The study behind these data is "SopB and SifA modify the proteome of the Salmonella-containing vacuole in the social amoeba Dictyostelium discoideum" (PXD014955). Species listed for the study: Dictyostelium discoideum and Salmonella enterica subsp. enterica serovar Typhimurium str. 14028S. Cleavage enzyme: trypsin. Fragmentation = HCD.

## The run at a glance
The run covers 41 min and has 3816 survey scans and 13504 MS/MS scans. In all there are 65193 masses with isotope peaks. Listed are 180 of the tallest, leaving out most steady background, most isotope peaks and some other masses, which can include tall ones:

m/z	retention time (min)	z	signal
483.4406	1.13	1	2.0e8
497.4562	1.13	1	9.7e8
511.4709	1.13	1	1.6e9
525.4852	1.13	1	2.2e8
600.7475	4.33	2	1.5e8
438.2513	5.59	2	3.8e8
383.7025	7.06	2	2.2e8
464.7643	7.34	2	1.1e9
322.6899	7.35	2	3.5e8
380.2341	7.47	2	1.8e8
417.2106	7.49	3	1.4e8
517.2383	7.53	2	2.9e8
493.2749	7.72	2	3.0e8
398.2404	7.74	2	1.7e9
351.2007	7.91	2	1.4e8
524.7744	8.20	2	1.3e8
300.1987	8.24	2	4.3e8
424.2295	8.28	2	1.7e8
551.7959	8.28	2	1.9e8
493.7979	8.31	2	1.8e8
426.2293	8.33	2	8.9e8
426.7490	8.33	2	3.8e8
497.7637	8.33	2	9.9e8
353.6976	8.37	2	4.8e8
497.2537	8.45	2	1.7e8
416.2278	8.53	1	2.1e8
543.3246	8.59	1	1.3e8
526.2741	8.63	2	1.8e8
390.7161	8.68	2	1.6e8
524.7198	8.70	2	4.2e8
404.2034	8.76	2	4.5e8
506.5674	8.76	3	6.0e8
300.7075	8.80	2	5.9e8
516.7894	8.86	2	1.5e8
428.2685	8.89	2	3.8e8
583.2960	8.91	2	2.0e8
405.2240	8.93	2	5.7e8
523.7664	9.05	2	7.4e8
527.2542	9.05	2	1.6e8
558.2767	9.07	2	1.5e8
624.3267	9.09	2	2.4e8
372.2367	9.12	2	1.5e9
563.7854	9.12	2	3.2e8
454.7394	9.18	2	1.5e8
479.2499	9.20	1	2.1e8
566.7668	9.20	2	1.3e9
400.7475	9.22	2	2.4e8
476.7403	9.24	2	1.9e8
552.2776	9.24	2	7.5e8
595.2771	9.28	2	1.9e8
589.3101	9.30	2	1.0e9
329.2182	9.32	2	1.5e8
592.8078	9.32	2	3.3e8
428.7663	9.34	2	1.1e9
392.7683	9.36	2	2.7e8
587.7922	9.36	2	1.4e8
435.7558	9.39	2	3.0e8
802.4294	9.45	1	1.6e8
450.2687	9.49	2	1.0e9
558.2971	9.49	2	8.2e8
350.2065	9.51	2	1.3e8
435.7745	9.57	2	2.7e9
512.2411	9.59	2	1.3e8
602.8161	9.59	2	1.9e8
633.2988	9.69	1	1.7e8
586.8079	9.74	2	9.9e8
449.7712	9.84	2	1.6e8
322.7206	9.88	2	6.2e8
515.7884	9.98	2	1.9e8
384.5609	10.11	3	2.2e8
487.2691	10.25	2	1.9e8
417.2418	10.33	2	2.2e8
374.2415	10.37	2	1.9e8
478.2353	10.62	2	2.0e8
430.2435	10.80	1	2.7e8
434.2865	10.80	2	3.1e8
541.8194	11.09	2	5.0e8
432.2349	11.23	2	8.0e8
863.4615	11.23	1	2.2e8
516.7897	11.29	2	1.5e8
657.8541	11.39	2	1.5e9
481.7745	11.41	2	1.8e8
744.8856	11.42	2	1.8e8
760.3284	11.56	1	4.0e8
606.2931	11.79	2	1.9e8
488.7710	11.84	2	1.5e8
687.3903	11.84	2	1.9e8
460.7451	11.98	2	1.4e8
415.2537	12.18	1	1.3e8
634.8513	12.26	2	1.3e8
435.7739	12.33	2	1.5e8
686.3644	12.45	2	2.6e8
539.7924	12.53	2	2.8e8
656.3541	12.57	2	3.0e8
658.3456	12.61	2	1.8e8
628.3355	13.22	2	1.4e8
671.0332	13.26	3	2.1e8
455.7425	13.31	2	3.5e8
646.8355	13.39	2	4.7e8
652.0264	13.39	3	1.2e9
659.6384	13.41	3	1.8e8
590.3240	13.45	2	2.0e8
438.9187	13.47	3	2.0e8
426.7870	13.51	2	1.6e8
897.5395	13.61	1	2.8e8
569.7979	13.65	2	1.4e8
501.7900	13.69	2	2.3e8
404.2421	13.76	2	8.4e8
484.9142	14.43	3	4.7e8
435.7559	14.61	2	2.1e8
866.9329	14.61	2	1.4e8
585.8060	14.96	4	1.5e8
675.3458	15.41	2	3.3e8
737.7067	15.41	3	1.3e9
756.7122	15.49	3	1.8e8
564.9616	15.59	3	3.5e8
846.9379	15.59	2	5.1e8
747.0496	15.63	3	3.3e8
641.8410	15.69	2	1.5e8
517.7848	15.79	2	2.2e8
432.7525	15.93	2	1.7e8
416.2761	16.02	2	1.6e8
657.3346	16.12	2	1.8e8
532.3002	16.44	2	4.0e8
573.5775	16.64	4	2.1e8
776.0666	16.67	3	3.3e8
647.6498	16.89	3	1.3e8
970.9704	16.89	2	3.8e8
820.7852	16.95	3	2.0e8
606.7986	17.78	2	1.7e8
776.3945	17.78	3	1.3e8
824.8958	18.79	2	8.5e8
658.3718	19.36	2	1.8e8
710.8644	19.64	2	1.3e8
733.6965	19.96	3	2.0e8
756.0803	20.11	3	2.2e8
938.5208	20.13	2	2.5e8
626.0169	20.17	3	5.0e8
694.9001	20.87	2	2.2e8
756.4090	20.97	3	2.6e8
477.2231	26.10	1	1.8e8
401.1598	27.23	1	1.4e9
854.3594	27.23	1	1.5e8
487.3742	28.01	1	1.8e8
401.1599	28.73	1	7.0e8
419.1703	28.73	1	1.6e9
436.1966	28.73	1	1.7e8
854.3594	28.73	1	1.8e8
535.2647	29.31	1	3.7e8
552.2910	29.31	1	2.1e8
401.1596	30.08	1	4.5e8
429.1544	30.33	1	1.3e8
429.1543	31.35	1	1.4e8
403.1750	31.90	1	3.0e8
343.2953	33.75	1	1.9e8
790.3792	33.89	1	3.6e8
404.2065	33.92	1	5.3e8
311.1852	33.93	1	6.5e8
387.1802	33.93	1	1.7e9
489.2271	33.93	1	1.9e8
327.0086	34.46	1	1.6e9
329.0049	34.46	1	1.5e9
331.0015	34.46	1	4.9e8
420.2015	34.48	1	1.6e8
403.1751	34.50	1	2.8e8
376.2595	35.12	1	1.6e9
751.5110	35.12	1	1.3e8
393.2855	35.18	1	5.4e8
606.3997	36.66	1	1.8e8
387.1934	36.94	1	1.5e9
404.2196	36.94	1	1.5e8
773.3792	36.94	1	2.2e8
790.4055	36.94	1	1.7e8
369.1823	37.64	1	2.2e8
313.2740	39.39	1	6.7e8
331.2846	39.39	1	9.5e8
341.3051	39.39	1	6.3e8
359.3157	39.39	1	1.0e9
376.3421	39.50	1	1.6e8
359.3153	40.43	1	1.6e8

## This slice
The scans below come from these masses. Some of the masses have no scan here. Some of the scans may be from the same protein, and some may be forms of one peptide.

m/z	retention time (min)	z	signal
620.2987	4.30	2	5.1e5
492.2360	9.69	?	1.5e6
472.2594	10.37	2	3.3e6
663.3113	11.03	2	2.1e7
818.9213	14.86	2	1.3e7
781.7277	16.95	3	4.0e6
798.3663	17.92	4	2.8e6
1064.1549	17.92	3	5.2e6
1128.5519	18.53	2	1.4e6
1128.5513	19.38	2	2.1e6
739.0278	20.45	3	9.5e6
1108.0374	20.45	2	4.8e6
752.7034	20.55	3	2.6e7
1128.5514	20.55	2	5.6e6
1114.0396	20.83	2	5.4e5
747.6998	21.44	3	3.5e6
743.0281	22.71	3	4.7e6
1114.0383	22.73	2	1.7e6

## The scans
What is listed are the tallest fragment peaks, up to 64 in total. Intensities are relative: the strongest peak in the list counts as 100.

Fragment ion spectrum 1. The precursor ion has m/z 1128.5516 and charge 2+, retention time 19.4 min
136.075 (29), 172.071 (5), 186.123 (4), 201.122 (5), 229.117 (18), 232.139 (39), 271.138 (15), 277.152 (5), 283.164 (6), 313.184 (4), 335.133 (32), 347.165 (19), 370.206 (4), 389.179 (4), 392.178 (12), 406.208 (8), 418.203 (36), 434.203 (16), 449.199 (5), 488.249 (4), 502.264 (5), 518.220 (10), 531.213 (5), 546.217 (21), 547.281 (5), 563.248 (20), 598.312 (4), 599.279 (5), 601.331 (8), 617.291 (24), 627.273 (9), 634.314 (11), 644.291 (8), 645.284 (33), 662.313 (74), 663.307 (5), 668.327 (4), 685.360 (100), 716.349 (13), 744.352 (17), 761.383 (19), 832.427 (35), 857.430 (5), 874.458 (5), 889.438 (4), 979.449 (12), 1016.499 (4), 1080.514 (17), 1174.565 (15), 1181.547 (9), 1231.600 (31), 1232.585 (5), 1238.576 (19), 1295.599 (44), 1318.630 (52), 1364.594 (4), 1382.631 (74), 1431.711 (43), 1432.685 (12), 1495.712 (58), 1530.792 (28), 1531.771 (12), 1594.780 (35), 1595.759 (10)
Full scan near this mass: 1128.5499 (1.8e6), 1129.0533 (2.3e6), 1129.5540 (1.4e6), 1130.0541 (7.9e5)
Potential peptides: unidentified

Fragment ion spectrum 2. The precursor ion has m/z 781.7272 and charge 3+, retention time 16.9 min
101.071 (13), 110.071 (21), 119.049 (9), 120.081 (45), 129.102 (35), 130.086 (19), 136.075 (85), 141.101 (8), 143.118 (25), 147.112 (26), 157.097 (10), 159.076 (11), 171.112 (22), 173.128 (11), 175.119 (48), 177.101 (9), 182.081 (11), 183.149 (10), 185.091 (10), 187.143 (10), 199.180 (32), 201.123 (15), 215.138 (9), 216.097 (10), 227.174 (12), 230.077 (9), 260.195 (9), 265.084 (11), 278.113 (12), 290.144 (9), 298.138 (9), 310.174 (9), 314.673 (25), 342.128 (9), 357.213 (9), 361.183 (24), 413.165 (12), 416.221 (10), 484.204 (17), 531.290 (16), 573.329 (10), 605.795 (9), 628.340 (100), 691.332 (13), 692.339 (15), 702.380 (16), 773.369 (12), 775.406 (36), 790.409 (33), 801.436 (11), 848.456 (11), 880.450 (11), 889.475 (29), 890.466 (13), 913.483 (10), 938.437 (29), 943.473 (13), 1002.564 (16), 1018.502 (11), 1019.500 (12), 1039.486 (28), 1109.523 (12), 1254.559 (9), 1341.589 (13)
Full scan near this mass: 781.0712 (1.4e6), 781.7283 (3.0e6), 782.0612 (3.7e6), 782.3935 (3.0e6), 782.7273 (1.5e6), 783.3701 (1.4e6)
Potential peptides:
#1 KDLYGNVVLSGGTTM[Dioxidation]FPGIADR [strong, 90%]
Source protein: Major actin (act1, P07830) (or a close relative)
Ions assigned: 120.081 = immonium F; 136.075 = immonium Y; 143.118 = int(GI-28); 159.076 = int(GT); 171.112 = int(GI); 173.128 = int(LS-28); 175.119 = y1; 201.123 = int(LS); 216.097 = int(GGT); 265.084 = int(TM[Dioxidation]); 290.144 = y2; 314.673 = y6^2; 357.213 = b3; 361.183 = y3; 531.290 = y5; 628.340 = y6; 691.332 = b6; 775.406 = y7; 790.409 = b7; 889.475 = b8; 938.437 = y8; 1002.564 = b9; 1018.502 = b20-18^2; 1039.486 = y9; 1254.559 = y12

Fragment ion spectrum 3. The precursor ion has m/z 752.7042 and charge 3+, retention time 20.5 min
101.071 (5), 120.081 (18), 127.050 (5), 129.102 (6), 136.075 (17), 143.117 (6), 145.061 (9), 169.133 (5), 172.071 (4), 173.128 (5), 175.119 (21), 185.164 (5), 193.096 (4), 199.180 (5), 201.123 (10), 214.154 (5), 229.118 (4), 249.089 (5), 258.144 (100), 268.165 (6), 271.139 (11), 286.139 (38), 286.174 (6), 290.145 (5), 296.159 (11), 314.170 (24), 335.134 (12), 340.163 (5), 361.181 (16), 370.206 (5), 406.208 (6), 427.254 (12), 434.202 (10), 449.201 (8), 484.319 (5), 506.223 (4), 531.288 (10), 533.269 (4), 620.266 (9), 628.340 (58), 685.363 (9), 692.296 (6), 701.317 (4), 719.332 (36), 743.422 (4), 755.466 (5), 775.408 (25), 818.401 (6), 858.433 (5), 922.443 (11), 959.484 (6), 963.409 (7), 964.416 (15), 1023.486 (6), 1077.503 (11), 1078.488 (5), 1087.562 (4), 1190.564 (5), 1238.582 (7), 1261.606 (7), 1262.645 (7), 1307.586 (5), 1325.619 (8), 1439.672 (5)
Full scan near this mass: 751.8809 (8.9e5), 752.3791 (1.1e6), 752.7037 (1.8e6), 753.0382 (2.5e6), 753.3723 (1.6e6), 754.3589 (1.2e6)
Compared with scan 2, the neutral mass is about 87.07 Da lighter. Recurring here: that scan's y1, y2, y3, y5, y6 and y7.
Potential peptides:
#1 [Carbamidomethyl]-DLYGNVVLSGGTTM[Oxidation]FPGIADR [weak, 60%]
#2 D[Carbamidomethyl]LYGNVVLSGGTTM[Oxidation]FPGIADR [very weak, 10%]
Source protein: Major actin (act1, P07830) (or a close relative), if the peptide is right
Ions assigned under the best match: 120.081 = immonium F; 136.075 = immonium Y; 145.061 = a1; 172.071 = int(GN); 173.128 = int(LS-28); 175.119 = y1; 201.123 = int(LS); 249.089 = int(TM[Oxidation]); 258.144 = a2; 268.165 = int(PGI); 271.139 = int(GNV); 286.139 = b2; 290.145 = y2; 335.134 = int(YGN); 361.181 = y3; 370.206 = int(GNVV); 434.202 = int(YGNV); 449.201 = b3; 506.223 = b4; 531.288 = y5; 620.266 = b5; 628.340 = y6; 701.317 = b6-18; 719.332 = b6; 775.408 = y7; 818.401 = b7; 922.443 = y8; 1023.486 = y9; 1238.582 = y12; 1261.606 = y13-64; 1325.619 = y13

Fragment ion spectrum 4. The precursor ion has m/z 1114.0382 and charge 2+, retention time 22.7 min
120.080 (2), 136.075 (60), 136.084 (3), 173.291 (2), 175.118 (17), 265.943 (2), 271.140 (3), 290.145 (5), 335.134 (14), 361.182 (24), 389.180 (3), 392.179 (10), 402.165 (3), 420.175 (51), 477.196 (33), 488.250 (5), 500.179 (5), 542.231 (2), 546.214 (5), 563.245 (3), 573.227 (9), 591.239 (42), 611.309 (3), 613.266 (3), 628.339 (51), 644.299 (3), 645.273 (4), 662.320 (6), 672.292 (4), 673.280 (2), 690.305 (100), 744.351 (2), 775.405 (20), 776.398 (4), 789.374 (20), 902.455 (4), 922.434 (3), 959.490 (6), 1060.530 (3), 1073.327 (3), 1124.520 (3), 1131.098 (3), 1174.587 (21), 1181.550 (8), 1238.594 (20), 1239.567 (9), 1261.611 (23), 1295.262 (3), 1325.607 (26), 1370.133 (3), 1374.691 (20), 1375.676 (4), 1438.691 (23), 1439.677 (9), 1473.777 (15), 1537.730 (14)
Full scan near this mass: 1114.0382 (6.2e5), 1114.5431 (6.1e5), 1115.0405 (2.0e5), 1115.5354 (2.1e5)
Against scan 2, this peptide measures about 116.10 Da lighter. The peaks in common include that scan's y1, y2, y3, y6 and y7.
Potential peptides:
#1 [Formyl]-DLYGNVVLSGGTTM[Oxidation]FPGIADR [strong, 90%]
Source protein: Major actin (act1, P07830) (or a close relative)
Ions assigned: 120.080 = immonium F; 136.075 = immonium Y; 175.118 = y1; 271.140 = int(GNV); 290.145 = y2; 335.134 = int(YGN); 361.182 = y3; 392.179 = a3; 402.165 = b3-18; 420.175 = b3; 477.196 = b4; 563.245 = a5; 573.227 = b5-18; 591.239 = b5; 611.309 = y6-17; 628.339 = y6; 672.292 = b6-18; 673.280 = b6-17; 690.305 = b6; 775.405 = y7; 789.374 = b7; 902.455 = b8; 922.434 = y8; 959.490 = y9-64; 1060.530 = y10-64; 1174.587 = y12-64; 1181.550 = y11; 1261.611 = y13-64; 1325.607 = y13; 1374.691 = y14-64; 1438.691 = y14

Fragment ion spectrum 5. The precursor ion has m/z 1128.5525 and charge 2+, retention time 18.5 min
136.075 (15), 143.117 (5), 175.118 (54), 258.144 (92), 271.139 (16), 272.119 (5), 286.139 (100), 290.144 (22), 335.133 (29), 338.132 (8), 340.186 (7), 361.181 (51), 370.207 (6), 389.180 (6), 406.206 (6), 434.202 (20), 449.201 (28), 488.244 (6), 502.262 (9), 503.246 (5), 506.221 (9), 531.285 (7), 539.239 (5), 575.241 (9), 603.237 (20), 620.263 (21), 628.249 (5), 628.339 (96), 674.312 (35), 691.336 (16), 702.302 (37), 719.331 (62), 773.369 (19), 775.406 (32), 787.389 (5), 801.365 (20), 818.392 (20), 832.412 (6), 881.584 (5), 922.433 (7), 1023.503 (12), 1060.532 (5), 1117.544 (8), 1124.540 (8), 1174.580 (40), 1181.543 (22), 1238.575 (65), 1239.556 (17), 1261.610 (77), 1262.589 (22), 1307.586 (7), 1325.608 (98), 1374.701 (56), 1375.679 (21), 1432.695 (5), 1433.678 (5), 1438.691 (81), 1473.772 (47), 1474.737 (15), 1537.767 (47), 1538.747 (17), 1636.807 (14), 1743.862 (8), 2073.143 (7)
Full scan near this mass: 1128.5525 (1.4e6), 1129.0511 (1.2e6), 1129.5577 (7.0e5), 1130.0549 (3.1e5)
Relative to scan 4, this peptide measures about 29.03 Da heavier. The peaks in common include scan 4's y1, y2, y3, y6, y7, y8, y13 and y14. Shifted by that mass: that scan's b3 to 449.201, b4 to 506.221, b5 to 620.263, b6 to 719.331, b7 to 818.392.
Potential peptides:
#1 D[Carbamidomethyl]LYGNVVLSGGTTM[Oxidation]FPGIADR [moderate, 65%]
#2 [Carbamidomethyl]-DLYGNVVLSGGTTM[Oxidation]FPGIADR [very weak, 5%]
Source protein: Major actin (act1, P07830) (or a close relative), if the peptide is right
Ions assigned under the best match: 136.075 = immonium Y; 175.118 = y1; 258.144 = a2; 271.139 = int(GNV); 286.139 = b2; 290.144 = y2; 335.133 = int(YGN); 361.181 = y3; 370.207 = int(GNVV); 434.202 = int(YGNV); 449.201 = b3; 506.221 = b4; 531.285 = y5; 603.237 = b5-17; 620.263 = b5; 628.339 = y6; 691.336 = a6; 702.302 = b6-17; 719.331 = b6; 775.406 = y7; 801.365 = b7-17; 818.392 = b7; 922.433 = y8; 1060.532 = y10-64; 1124.540 = y10; 1174.580 = y12-64; 1238.575 = y12; 1261.610 = y13-64; 1307.586 = y13-18; 1325.608 = y13; 1374.701 = y14-64; 1438.691 = y14; 1537.767 = y15

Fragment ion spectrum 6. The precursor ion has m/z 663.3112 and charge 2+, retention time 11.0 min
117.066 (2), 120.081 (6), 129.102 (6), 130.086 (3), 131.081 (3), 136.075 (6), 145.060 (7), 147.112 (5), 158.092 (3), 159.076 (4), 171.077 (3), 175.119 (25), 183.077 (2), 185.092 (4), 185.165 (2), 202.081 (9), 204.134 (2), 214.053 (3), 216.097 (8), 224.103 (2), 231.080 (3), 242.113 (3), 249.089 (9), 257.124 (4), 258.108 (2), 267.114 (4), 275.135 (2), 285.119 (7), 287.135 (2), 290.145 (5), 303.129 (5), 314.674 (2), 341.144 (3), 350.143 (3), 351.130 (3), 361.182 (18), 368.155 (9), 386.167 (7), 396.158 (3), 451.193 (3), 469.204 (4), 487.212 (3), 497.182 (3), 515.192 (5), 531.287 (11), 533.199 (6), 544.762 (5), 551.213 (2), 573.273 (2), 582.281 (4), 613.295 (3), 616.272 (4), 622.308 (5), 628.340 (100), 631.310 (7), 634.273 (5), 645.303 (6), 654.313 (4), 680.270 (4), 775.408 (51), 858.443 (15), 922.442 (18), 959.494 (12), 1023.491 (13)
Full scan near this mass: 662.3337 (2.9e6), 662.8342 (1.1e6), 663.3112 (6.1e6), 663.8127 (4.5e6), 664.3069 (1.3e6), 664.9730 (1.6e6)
Against scan 4, the neutral mass is about 901.45 Da lighter. The peaks in common include scan 4's y1, y2, y3, y6, y7 and y8.
Potential peptides:
#1 SGGTTM[Oxidation]FPGIADR [very strong, 99%]
Source protein: Major actin (act1, P07830) (or a close relative)
Ions assigned: 117.066 = a2; 120.081 = immonium F; 131.081 = int(GT-28); 145.060 = b2; 158.092 = y1-17; 159.076 = int(GT); 175.119 = y1; 202.081 = b3; 216.097 = int(GGT); 231.080 = int(TM[Oxidation]-18); 249.089 = int(TM[Oxidation]); 275.135 = a4; 285.119 = b4-18; 290.145 = y2; 303.129 = b4; 314.674 = y6^2; 361.182 = y3; 386.167 = b5-18; 396.158 = int(TM[Oxidation]F); 487.212 = b6-64; 531.287 = y5; 533.199 = b6-18; 551.213 = b6; 582.281 = y11-18^2; 628.340 = y6; 631.310 = precursor-64^2; 680.270 = b7-18; 775.408 = y7; 858.443 = y8-64; 922.442 = y8; 959.494 = y9-64; 1023.491 = y9

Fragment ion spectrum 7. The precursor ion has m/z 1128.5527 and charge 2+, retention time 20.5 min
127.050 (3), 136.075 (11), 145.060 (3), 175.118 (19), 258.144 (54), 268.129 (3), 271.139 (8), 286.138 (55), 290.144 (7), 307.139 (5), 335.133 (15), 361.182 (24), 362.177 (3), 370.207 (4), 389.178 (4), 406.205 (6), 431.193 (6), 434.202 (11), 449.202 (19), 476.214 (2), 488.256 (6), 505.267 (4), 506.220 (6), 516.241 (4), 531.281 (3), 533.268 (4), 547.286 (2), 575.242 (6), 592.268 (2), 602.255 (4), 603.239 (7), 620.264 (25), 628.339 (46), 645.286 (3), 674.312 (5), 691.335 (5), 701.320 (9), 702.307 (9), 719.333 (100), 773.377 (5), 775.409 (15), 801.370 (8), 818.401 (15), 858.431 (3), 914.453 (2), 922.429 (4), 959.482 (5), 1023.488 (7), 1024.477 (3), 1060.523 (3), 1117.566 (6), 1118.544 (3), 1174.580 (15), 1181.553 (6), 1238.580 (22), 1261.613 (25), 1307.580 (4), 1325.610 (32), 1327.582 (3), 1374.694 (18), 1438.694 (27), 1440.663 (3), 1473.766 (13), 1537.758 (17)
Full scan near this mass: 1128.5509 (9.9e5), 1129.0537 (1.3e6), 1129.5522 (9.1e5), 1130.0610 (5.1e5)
Relative to scan 4, the neutral mass is about 29.03 Da heavier. Recurring here: scan 4's y1, y2, y3, y6, y7, y11, y13 and y14. Shifted by that mass: scan 4's b3 to 449.202, b4 to 506.220, b5 to 620.264, b6 to 719.333, b7 to 818.401.
Potential peptides:
#1 D[Carbamidomethyl]LYGNVVLSGGTTM[Oxidation]FPGIADR [weak, 55%]
#2 [Carbamidomethyl]-DLYGNVVLSGGTTM[Oxidation]FPGIADR [very weak, 15%]
Source protein: Major actin (act1, P07830) (or a close relative), if the peptide is right
Ions assigned under the best match: 136.075 = immonium Y; 145.060 = a1; 175.118 = y1; 258.144 = a2; 268.129 = b2-18; 271.139 = int(GNV); 286.138 = b2; 290.144 = y2; 335.133 = int(YGN); 361.182 = y3; 370.207 = int(GNVV); 431.193 = b3-18; 434.202 = int(YGNV); 449.202 = b3; 506.220 = b4; 531.281 = y5; 592.268 = a5; 602.255 = b5-18; 603.239 = b5-17; 620.264 = b5; 628.339 = y6; 691.335 = a6; 701.320 = b6-18; 702.307 = b6-17; 719.333 = b6; 775.409 = y7; 801.370 = b7-17; 818.401 = b7; 914.453 = b8-17; 1023.488 = y9; 1117.566 = y11-64; 1174.580 = y12-64; 1181.553 = y11; 1238.580 = y12; 1261.613 = y13-64; 1325.610 = y13; 1374.694 = y14-64; 1438.694 = y14; 1473.766 = y15-64; 1537.758 = y15

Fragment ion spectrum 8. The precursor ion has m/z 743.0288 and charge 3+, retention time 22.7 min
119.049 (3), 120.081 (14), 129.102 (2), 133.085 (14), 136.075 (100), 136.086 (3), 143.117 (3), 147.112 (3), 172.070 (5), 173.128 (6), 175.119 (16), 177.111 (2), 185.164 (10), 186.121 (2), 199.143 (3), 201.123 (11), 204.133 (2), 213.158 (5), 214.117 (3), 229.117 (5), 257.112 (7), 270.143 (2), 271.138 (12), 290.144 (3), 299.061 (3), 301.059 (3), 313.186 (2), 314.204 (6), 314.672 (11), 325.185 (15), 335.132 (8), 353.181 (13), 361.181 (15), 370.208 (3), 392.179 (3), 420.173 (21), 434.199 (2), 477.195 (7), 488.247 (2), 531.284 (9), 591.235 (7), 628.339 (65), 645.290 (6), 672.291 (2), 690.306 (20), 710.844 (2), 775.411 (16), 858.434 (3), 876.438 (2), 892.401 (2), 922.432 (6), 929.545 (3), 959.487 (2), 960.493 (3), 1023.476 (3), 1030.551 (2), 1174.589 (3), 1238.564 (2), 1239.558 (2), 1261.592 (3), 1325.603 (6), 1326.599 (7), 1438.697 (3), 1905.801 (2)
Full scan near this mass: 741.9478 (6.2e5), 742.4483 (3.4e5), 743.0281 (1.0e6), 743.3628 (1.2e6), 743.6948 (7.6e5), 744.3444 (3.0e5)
The same neutral mass as scan 4, in a different charge state and at about the same time. Shared peaks include scan 4's y1, y2, y3, y6, y7, y8, y13 and y14.
Potential peptides:
#1 [Formyl]-DLYGNVVLSGGTTM[Oxidation]FPGIADR [strong, 90%]
Source protein: Major actin (act1, P07830) (or a close relative)
Ions assigned: 120.081 = immonium F; 136.075 = immonium Y; 172.070 = int(GN); 173.128 = int(LS-28); 175.119 = y1; 185.164 = int(VL-28); 186.121 = int(NV-28); 199.143 = int(VV); 201.123 = int(LS); 213.158 = int(VL); 214.117 = int(NV); 229.117 = a2; 257.112 = b2; 271.138 = int(GNV); 290.144 = y2; 313.186 = int(NVV); 314.672 = y6^2; 335.132 = int(YGN); 361.181 = y3; 370.208 = int(GNVV); 392.179 = a3; 420.173 = b3; 434.199 = int(YGNV); 477.195 = b4; 531.284 = y5; 591.235 = b5; 628.339 = y6; 672.291 = b6-18; 690.306 = b6; 710.844 = y14-18^2; 775.411 = y7; 922.432 = y8; 959.487 = y9-64; 1023.476 = y9; 1238.564 = y12; 1239.558 = y12 13C; 1325.603 = y13; 1326.599 = y13 13C; 1438.697 = y14

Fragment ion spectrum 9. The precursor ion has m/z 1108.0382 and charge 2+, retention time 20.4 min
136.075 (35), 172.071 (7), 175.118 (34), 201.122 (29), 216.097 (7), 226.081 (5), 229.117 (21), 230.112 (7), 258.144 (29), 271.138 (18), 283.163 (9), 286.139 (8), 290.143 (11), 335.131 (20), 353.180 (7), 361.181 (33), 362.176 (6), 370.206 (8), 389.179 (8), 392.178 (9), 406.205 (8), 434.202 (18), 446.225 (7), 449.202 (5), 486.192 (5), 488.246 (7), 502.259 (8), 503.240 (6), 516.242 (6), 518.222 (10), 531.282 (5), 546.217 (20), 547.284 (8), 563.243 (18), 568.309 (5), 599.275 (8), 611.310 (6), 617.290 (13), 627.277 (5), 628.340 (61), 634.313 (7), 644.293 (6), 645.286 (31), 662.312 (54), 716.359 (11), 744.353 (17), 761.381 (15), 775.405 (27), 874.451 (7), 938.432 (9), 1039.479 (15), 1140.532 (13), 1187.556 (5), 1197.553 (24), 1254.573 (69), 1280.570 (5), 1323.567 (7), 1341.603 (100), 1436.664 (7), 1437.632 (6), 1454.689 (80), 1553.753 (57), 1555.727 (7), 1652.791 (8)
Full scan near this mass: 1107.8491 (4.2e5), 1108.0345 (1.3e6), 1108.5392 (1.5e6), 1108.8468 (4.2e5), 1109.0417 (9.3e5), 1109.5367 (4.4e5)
Against scan 2, the neutral mass is about 128.10 Da lighter. The peaks in common include that scan's y2, y3, y5, y6, y7, y8, y9 and y12. Shifted by that mass: that scan's b3 to 229.117 (b2 here), b6 to 563.243 (b5 here), b7 to 662.312 (b6 here), b8 to 761.381 (b7 here).
Potential peptides:
#1 DLYGNVVLSGGTTM[Dioxidation]FPGIADR [strong, 90%]
Source protein: Major actin (act1, P07830) (or a close relative)
Ions assigned: 136.075 = immonium Y; 172.071 = int(GN); 175.118 = y1; 201.122 = a2; 216.097 = int(GGT); 229.117 = b2; 258.144 = int(LSG); 271.138 = int(GNV); 290.143 = y2; 335.131 = int(YGN); 361.181 = y3; 370.206 = int(GNVV); 392.178 = b3; 434.202 = int(YGNV); 449.202 = b4; 531.282 = y5; 546.217 = b5-17; 563.243 = b5; 599.275 = y11^2; 611.310 = y6-17; 628.340 = y6; 634.313 = a6; 645.286 = b6-17; 662.312 = b6; 744.353 = b7-17; 761.381 = b7; 775.405 = y7; 938.432 = y8; 1039.479 = y9; 1140.532 = y10; 1197.553 = y11; 1254.573 = y12; 1341.603 = y13; 1436.664 = y14-18; 1454.689 = y14; 1553.753 = y15

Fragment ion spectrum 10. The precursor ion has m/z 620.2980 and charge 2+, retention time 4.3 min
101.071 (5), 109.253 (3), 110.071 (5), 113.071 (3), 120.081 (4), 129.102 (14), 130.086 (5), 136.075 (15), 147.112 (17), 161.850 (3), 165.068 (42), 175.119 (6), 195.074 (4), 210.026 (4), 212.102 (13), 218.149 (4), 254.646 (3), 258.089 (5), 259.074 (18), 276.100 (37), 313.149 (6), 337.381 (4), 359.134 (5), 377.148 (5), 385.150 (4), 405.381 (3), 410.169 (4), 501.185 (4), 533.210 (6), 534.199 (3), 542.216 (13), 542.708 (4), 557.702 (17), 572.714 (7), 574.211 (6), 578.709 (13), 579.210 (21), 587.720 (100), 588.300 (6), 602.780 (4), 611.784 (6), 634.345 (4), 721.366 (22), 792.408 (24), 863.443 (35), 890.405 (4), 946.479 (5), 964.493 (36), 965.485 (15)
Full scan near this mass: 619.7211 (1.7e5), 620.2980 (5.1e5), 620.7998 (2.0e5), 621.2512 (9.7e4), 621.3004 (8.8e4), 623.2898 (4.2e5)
Potential peptides:
#1 M[Oxidation]QTAASSSALEK [very strong, 99%]
Source protein: Major actin (act1, P07830) (or a close relative)
Ions assigned: 101.071 = immonium Q; 129.102 = y1-18; 130.086 = y1-17; 147.112 = y1; 212.102 = b2-64; 258.089 = b2-18; 259.074 = b2-17; 276.100 = b2; 313.149 = b3-64; 359.134 = b3-18; 377.148 = b3; 588.300 = precursor-64^2; 611.784 = precursor-17^2; 634.345 = y6; 721.366 = y7; 792.408 = y8; 863.443 = y9; 946.479 = y10-18; 964.493 = y10

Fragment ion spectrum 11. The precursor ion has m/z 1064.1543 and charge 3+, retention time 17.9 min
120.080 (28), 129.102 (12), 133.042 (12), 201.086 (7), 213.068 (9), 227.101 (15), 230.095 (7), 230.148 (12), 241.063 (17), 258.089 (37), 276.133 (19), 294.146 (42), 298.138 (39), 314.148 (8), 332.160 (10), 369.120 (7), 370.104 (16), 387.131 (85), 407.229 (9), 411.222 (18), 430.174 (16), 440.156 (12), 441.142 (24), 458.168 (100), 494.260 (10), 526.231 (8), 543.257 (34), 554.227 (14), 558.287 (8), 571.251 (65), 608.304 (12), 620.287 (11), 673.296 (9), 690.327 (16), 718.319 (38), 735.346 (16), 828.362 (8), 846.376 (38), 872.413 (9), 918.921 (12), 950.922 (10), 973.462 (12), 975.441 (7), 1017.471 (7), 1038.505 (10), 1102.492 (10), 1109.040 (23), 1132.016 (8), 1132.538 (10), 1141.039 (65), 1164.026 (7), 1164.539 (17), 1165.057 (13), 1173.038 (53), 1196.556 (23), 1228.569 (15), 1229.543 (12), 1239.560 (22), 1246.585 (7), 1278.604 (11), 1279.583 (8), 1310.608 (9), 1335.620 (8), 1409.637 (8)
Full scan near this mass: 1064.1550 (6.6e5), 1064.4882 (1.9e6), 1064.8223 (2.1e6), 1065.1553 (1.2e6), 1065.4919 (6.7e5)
Potential peptides:
#1 C[Carbamidomethyl]PEALFQPSFLGM[Oxidation]ESAGIHETTYNSIM[Oxidation]K [very strong, 99%]
Source protein: Major actin (act1, P07830) (or a close relative)
Ions assigned: 120.080 = immonium F; 129.102 = y1-18; 133.042 = a1; 201.086 = int(EA); 227.101 = int(PE); 230.095 = a2; 230.148 = y2-64; 258.089 = b2; 276.133 = int(FQ); 294.146 = y2; 298.138 = int(PEA); 314.148 = int(PSF-18); 332.160 = int(PSF); 369.120 = b3-18; 387.131 = b3; 407.229 = y3; 411.222 = int(PEAL); 430.174 = a4; 440.156 = b4-18; 458.168 = b4; 494.260 = y4; 543.257 = a5; 558.287 = int(PEALF); 571.251 = b5; 608.304 = y5; 620.287 = y10^2; 690.327 = a6; 718.319 = b6; 828.362 = b7-18; 846.376 = b7; 872.413 = y7; 918.921 = y17-64^2; 950.922 = y17^2; 973.462 = y8; 1038.505 = y9-64; 1102.492 = y9; 1141.039 = y21-64^2; 1164.026 = y21-18^2; 1173.038 = y21^2; 1239.560 = y10; 1278.604 = y23-64^2; 1310.608 = y23^2; 1335.620 = y11-17

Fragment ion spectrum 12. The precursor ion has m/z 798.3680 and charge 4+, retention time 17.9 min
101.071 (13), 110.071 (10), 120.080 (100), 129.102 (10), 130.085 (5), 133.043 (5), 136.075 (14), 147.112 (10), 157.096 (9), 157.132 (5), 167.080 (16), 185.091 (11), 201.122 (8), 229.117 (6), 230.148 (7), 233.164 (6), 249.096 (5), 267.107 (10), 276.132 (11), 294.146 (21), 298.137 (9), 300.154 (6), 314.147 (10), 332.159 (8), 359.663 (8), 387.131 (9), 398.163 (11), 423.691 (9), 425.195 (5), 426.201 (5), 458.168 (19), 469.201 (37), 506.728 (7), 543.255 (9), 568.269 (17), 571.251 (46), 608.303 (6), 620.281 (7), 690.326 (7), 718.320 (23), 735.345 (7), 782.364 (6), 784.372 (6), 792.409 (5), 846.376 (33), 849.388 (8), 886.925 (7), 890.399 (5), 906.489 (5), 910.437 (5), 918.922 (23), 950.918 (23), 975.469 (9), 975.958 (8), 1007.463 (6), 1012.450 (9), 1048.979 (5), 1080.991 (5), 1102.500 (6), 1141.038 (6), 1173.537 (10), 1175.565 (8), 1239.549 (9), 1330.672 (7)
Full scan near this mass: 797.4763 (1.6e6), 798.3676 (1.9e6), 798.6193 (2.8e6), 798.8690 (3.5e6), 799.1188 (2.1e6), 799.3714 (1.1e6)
Same neutral mass as scan 11, at another charge and at about the same time. The peaks in common include that scan's b6, b7, y2, y5, y9, y10, y10^2 and y17^2.
Potential peptides:
#1 C[Carbamidomethyl]PEALFQPSFLGM[Oxidation]ESAGIHETTYNSIM[Oxidation]K [very strong, 99%]
Source protein: Major actin (act1, P07830) (or a close relative)
Ions assigned: 101.071 = immonium Q; 110.071 = immonium H; 120.080 = immonium F; 129.102 = y1-18; 130.085 = y1-17; 133.043 = a1; 136.075 = immonium Y; 147.112 = y1; 157.096 = int(PS-28); 167.080 = int(PS-18); 185.091 = int(PS); 201.122 = int(SI); 230.148 = y2-64; 249.096 = int(HE-18); 267.107 = int(HE); 276.132 = int(FQ); 294.146 = y2; 298.137 = int(PEA); 314.147 = int(PSF-18); 332.159 = int(PSF); 387.131 = b3; 458.168 = b4; 469.201 = int(HETT); 543.255 = a5; 571.251 = b5; 608.303 = y5; 620.281 = y10^2; 690.326 = a6; 718.320 = b6; 782.364 = y21^3; 784.372 = y14^2; 846.376 = b7; 918.922 = y17-64^2; 950.918 = y17^2; 1007.463 = y18^2; 1012.450 = b9-18; 1080.991 = y19^2; 1102.500 = y9; 1175.565 = y10-64; 1239.549 = y10

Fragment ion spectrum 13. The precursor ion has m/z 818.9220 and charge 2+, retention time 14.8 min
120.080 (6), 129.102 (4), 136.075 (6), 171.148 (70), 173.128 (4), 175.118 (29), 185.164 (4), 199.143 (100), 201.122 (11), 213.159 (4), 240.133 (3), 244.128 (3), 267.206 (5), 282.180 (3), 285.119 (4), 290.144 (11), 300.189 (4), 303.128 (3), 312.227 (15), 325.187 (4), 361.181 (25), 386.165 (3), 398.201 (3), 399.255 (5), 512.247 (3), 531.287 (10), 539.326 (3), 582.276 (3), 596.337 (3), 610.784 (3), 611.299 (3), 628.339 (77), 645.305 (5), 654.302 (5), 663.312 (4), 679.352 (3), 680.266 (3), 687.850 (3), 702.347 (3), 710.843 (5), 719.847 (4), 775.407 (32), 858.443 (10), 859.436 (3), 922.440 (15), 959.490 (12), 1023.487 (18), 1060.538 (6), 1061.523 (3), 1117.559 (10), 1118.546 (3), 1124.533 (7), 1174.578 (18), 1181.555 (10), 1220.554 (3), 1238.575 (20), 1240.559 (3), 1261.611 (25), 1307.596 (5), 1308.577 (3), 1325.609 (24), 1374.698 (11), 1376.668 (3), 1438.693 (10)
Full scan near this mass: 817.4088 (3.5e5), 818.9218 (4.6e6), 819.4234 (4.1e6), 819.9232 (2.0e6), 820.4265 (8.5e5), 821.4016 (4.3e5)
Compared with scan 6, this peptide measures about 311.22 Da heavier. The peaks in common include that scan's y1, y2, y3, y5, y6, y7, y8 and y9.
Potential peptides:
#1 VVLSGGTTM[Oxidation]FPGIADR [very strong, 99%]
Source protein: Major actin (act1, P07830) (or a close relative)
Ions assigned: 120.080 = immonium F; 171.148 = a2; 173.128 = int(LS-28); 175.118 = y1; 185.164 = int(VL-28); 199.143 = b2; 201.122 = int(LS); 213.159 = int(VL); 282.180 = int(VLS-18); 290.144 = y2; 300.189 = int(VLS); 303.128 = int(SGGT); 312.227 = b3; 361.181 = y3; 399.255 = b4; 512.247 = y9^2; 531.287 = y5; 582.276 = y11-18^2; 596.337 = b7-18; 610.784 = y12-18^2; 628.339 = y6; 654.302 = y13-18^2; 663.312 = y13^2; 687.850 = y14-64^2; 710.843 = y14-18^2; 719.847 = y14^2; 775.407 = y7; 858.443 = y8-64; 922.440 = y8; 959.490 = y9-64; 1023.487 = y9; 1060.538 = y10-64; 1117.559 = y11-64; 1124.533 = y10; 1174.578 = y12-64; 1181.555 = y11; 1238.575 = y12; 1261.611 = y13-64; 1307.596 = y13-18; 1308.577 = y13-17; 1325.609 = y13; 1374.698 = y14-64; 1438.693 = y14

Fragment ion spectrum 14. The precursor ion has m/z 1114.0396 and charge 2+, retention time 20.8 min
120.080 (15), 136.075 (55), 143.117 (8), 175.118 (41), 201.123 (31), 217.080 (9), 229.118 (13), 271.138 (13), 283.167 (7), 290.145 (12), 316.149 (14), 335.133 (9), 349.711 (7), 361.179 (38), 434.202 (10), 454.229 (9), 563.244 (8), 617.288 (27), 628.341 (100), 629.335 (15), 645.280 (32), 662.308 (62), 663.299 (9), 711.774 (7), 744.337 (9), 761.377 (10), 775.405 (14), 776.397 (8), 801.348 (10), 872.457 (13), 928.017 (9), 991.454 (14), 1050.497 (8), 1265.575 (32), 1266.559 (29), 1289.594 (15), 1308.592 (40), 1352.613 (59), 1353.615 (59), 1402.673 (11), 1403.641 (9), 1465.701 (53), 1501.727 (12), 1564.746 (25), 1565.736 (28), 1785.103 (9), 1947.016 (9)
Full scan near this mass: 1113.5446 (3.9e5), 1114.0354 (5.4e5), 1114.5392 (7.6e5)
Potential peptides:
#1 DLYGNVVLSGGTT[Formyl]M[Oxidation]FPGIADR [weak, 45%]
#2 DLYGNVVLSGGT[Formyl]TM[Oxidation]FPGIADR [weak, 40%]
Source protein: Major actin (act1, P07830) (or a close relative)
Ions assigned under the best match: 120.080 = immonium F; 136.075 = immonium Y; 175.118 = y1; 201.123 = a2; 229.118 = b2; 271.138 = int(GNV); 290.145 = y2; 335.133 = int(YGN); 361.179 = y3; 434.202 = int(YGNV); 454.229 = int(PGIAD); 563.244 = b5; 628.341 = y6; 645.280 = b6-17; 662.308 = b6; 761.377 = b7; 775.405 = y7; 991.454 = y19-17^2; 1266.559 = y12; 1353.615 = y13; 1565.736 = y15

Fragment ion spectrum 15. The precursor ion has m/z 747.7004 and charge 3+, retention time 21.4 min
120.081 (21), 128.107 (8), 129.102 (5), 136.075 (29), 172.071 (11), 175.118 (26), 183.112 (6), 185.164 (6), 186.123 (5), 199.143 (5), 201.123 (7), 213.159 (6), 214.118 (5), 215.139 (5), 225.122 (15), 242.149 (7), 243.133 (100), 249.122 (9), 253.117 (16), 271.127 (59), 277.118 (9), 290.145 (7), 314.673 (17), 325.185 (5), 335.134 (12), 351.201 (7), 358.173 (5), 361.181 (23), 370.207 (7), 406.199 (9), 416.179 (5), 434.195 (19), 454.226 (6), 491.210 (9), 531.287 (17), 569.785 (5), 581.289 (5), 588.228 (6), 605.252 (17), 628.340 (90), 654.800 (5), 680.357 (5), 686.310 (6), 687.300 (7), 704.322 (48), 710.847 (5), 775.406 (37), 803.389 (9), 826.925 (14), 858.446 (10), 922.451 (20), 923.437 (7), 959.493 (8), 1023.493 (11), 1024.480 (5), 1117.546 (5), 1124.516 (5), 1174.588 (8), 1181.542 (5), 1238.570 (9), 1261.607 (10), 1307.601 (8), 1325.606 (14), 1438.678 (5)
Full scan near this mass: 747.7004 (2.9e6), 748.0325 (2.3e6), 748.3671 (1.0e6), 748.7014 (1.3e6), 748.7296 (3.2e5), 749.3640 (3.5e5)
Compared with scan 8, the neutral mass is about 14.01 Da heavier. The peaks in common include that scan's y6, y6^2, y7, y8, y9, y12, y13 and y14. Shifted by that mass: scan 8's b2 to 271.127, b3 to 434.195, b4 to 491.210, b5 to 605.252, b6 to 704.322.
Potential peptides:
#1 [Acetyl]-DLYGNVVLSGGTTM[Oxidation]FPGIADR [moderate, 75%]
Source protein: Major actin (act1, P07830) (or a close relative), if the peptide is right
Ions assigned: 120.081 = immonium F; 136.075 = immonium Y; 172.071 = int(GN); 175.118 = y1; 183.112 = int(LS-18); 185.164 = int(VL-28); 186.123 = int(NV-28); 199.143 = int(VV); 201.123 = int(LS); 213.159 = int(VL); 214.118 = int(NV); 242.149 = int(GIA); 243.133 = a2; 253.117 = b2-18; 271.127 = b2; 290.145 = y2; 314.673 = y6^2; 335.134 = int(YGN); 361.181 = y3; 370.207 = int(GNVV); 406.199 = a3; 416.179 = b3-18; 434.195 = b3; 454.226 = int(PGIAD); 491.210 = b4; 531.287 = y5; 588.228 = b5-17; 605.252 = b5; 628.340 = y6; 654.800 = y13-17^2; 686.310 = b6-18; 687.300 = b6-17; 704.322 = b6; 710.847 = y14-18^2; 775.406 = y7; 803.389 = b7; 858.446 = y8-64; 922.451 = y8; 959.493 = y9-64; 1023.493 = y9; 1117.546 = b11; 1181.542 = y11; 1238.570 = y12; 1261.607 = y13-64; 1307.601 = y13-18; 1325.606 = y13; 1438.678 = y14

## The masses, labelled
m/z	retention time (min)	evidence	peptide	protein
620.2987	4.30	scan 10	M[Oxidation]QTAASSSALEK	act1 (or a close relative)
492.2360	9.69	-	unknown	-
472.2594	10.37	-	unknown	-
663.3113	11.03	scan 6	SGGTTM[Oxidation]FPGIADR	act1 (or a close relative)
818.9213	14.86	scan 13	VVLSGGTTM[Oxidation]FPGIADR	act1 (or a close relative)
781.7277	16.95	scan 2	KDLYGNVVLSGGTTM[Dioxidation]FPGIADR	act1 (or a close relative)
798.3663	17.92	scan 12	C[Carbamidomethyl]PEALFQPSFLGM[Oxidation]ESAGIHETTYNSIM[Oxidation]K	act1 (or a close relative)
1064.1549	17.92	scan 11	C[Carbamidomethyl]PEALFQPSFLGM[Oxidation]ESAGIHETTYNSIM[Oxidation]K	act1 (or a close relative)
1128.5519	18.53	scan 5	D[Carbamidomethyl]LYGNVVLSGGTTM[Oxidation]FPGIADR (uncertain)	act1 (or a close relative), if the peptide is right
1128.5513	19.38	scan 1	unknown	-
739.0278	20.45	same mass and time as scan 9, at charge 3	DLYGNVVLSGGTTM[Dioxidation]FPGIADR	act1 (or a close relative)
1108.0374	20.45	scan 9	DLYGNVVLSGGTTM[Dioxidation]FPGIADR	act1 (or a close relative)
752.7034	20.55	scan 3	[Carbamidomethyl]-DLYGNVVLSGGTTM[Oxidation]FPGIADR (uncertain)	act1 (or a close relative), if the peptide is right
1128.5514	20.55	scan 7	D[Carbamidomethyl]LYGNVVLSGGTTM[Oxidation]FPGIADR (uncertain)	act1 (or a close relative), if the peptide is right
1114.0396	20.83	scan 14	DLYGNVVLSGGTT[Formyl]M[Oxidation]FPGIADR (site uncertain)	act1 (or a close relative)
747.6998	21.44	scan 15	[Acetyl]-DLYGNVVLSGGTTM[Oxidation]FPGIADR (uncertain)	act1 (or a close relative), if the peptide is right
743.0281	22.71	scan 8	[Formyl]-DLYGNVVLSGGTTM[Oxidation]FPGIADR	act1 (or a close relative)
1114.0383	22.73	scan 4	[Formyl]-DLYGNVVLSGGTTM[Oxidation]FPGIADR	act1 (or a close relative)

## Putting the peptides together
- Scans 2, 4, 6, 8, 9, 10, 11, 12, 13 and 14: 6 peptides of Major actin (act1, P07830). These scans cover residues 228-239, 258-285 and 292-313 of its 376 residues. Each could also come from a close relative. Scans 3, 5, 7 and 15 may belong here too.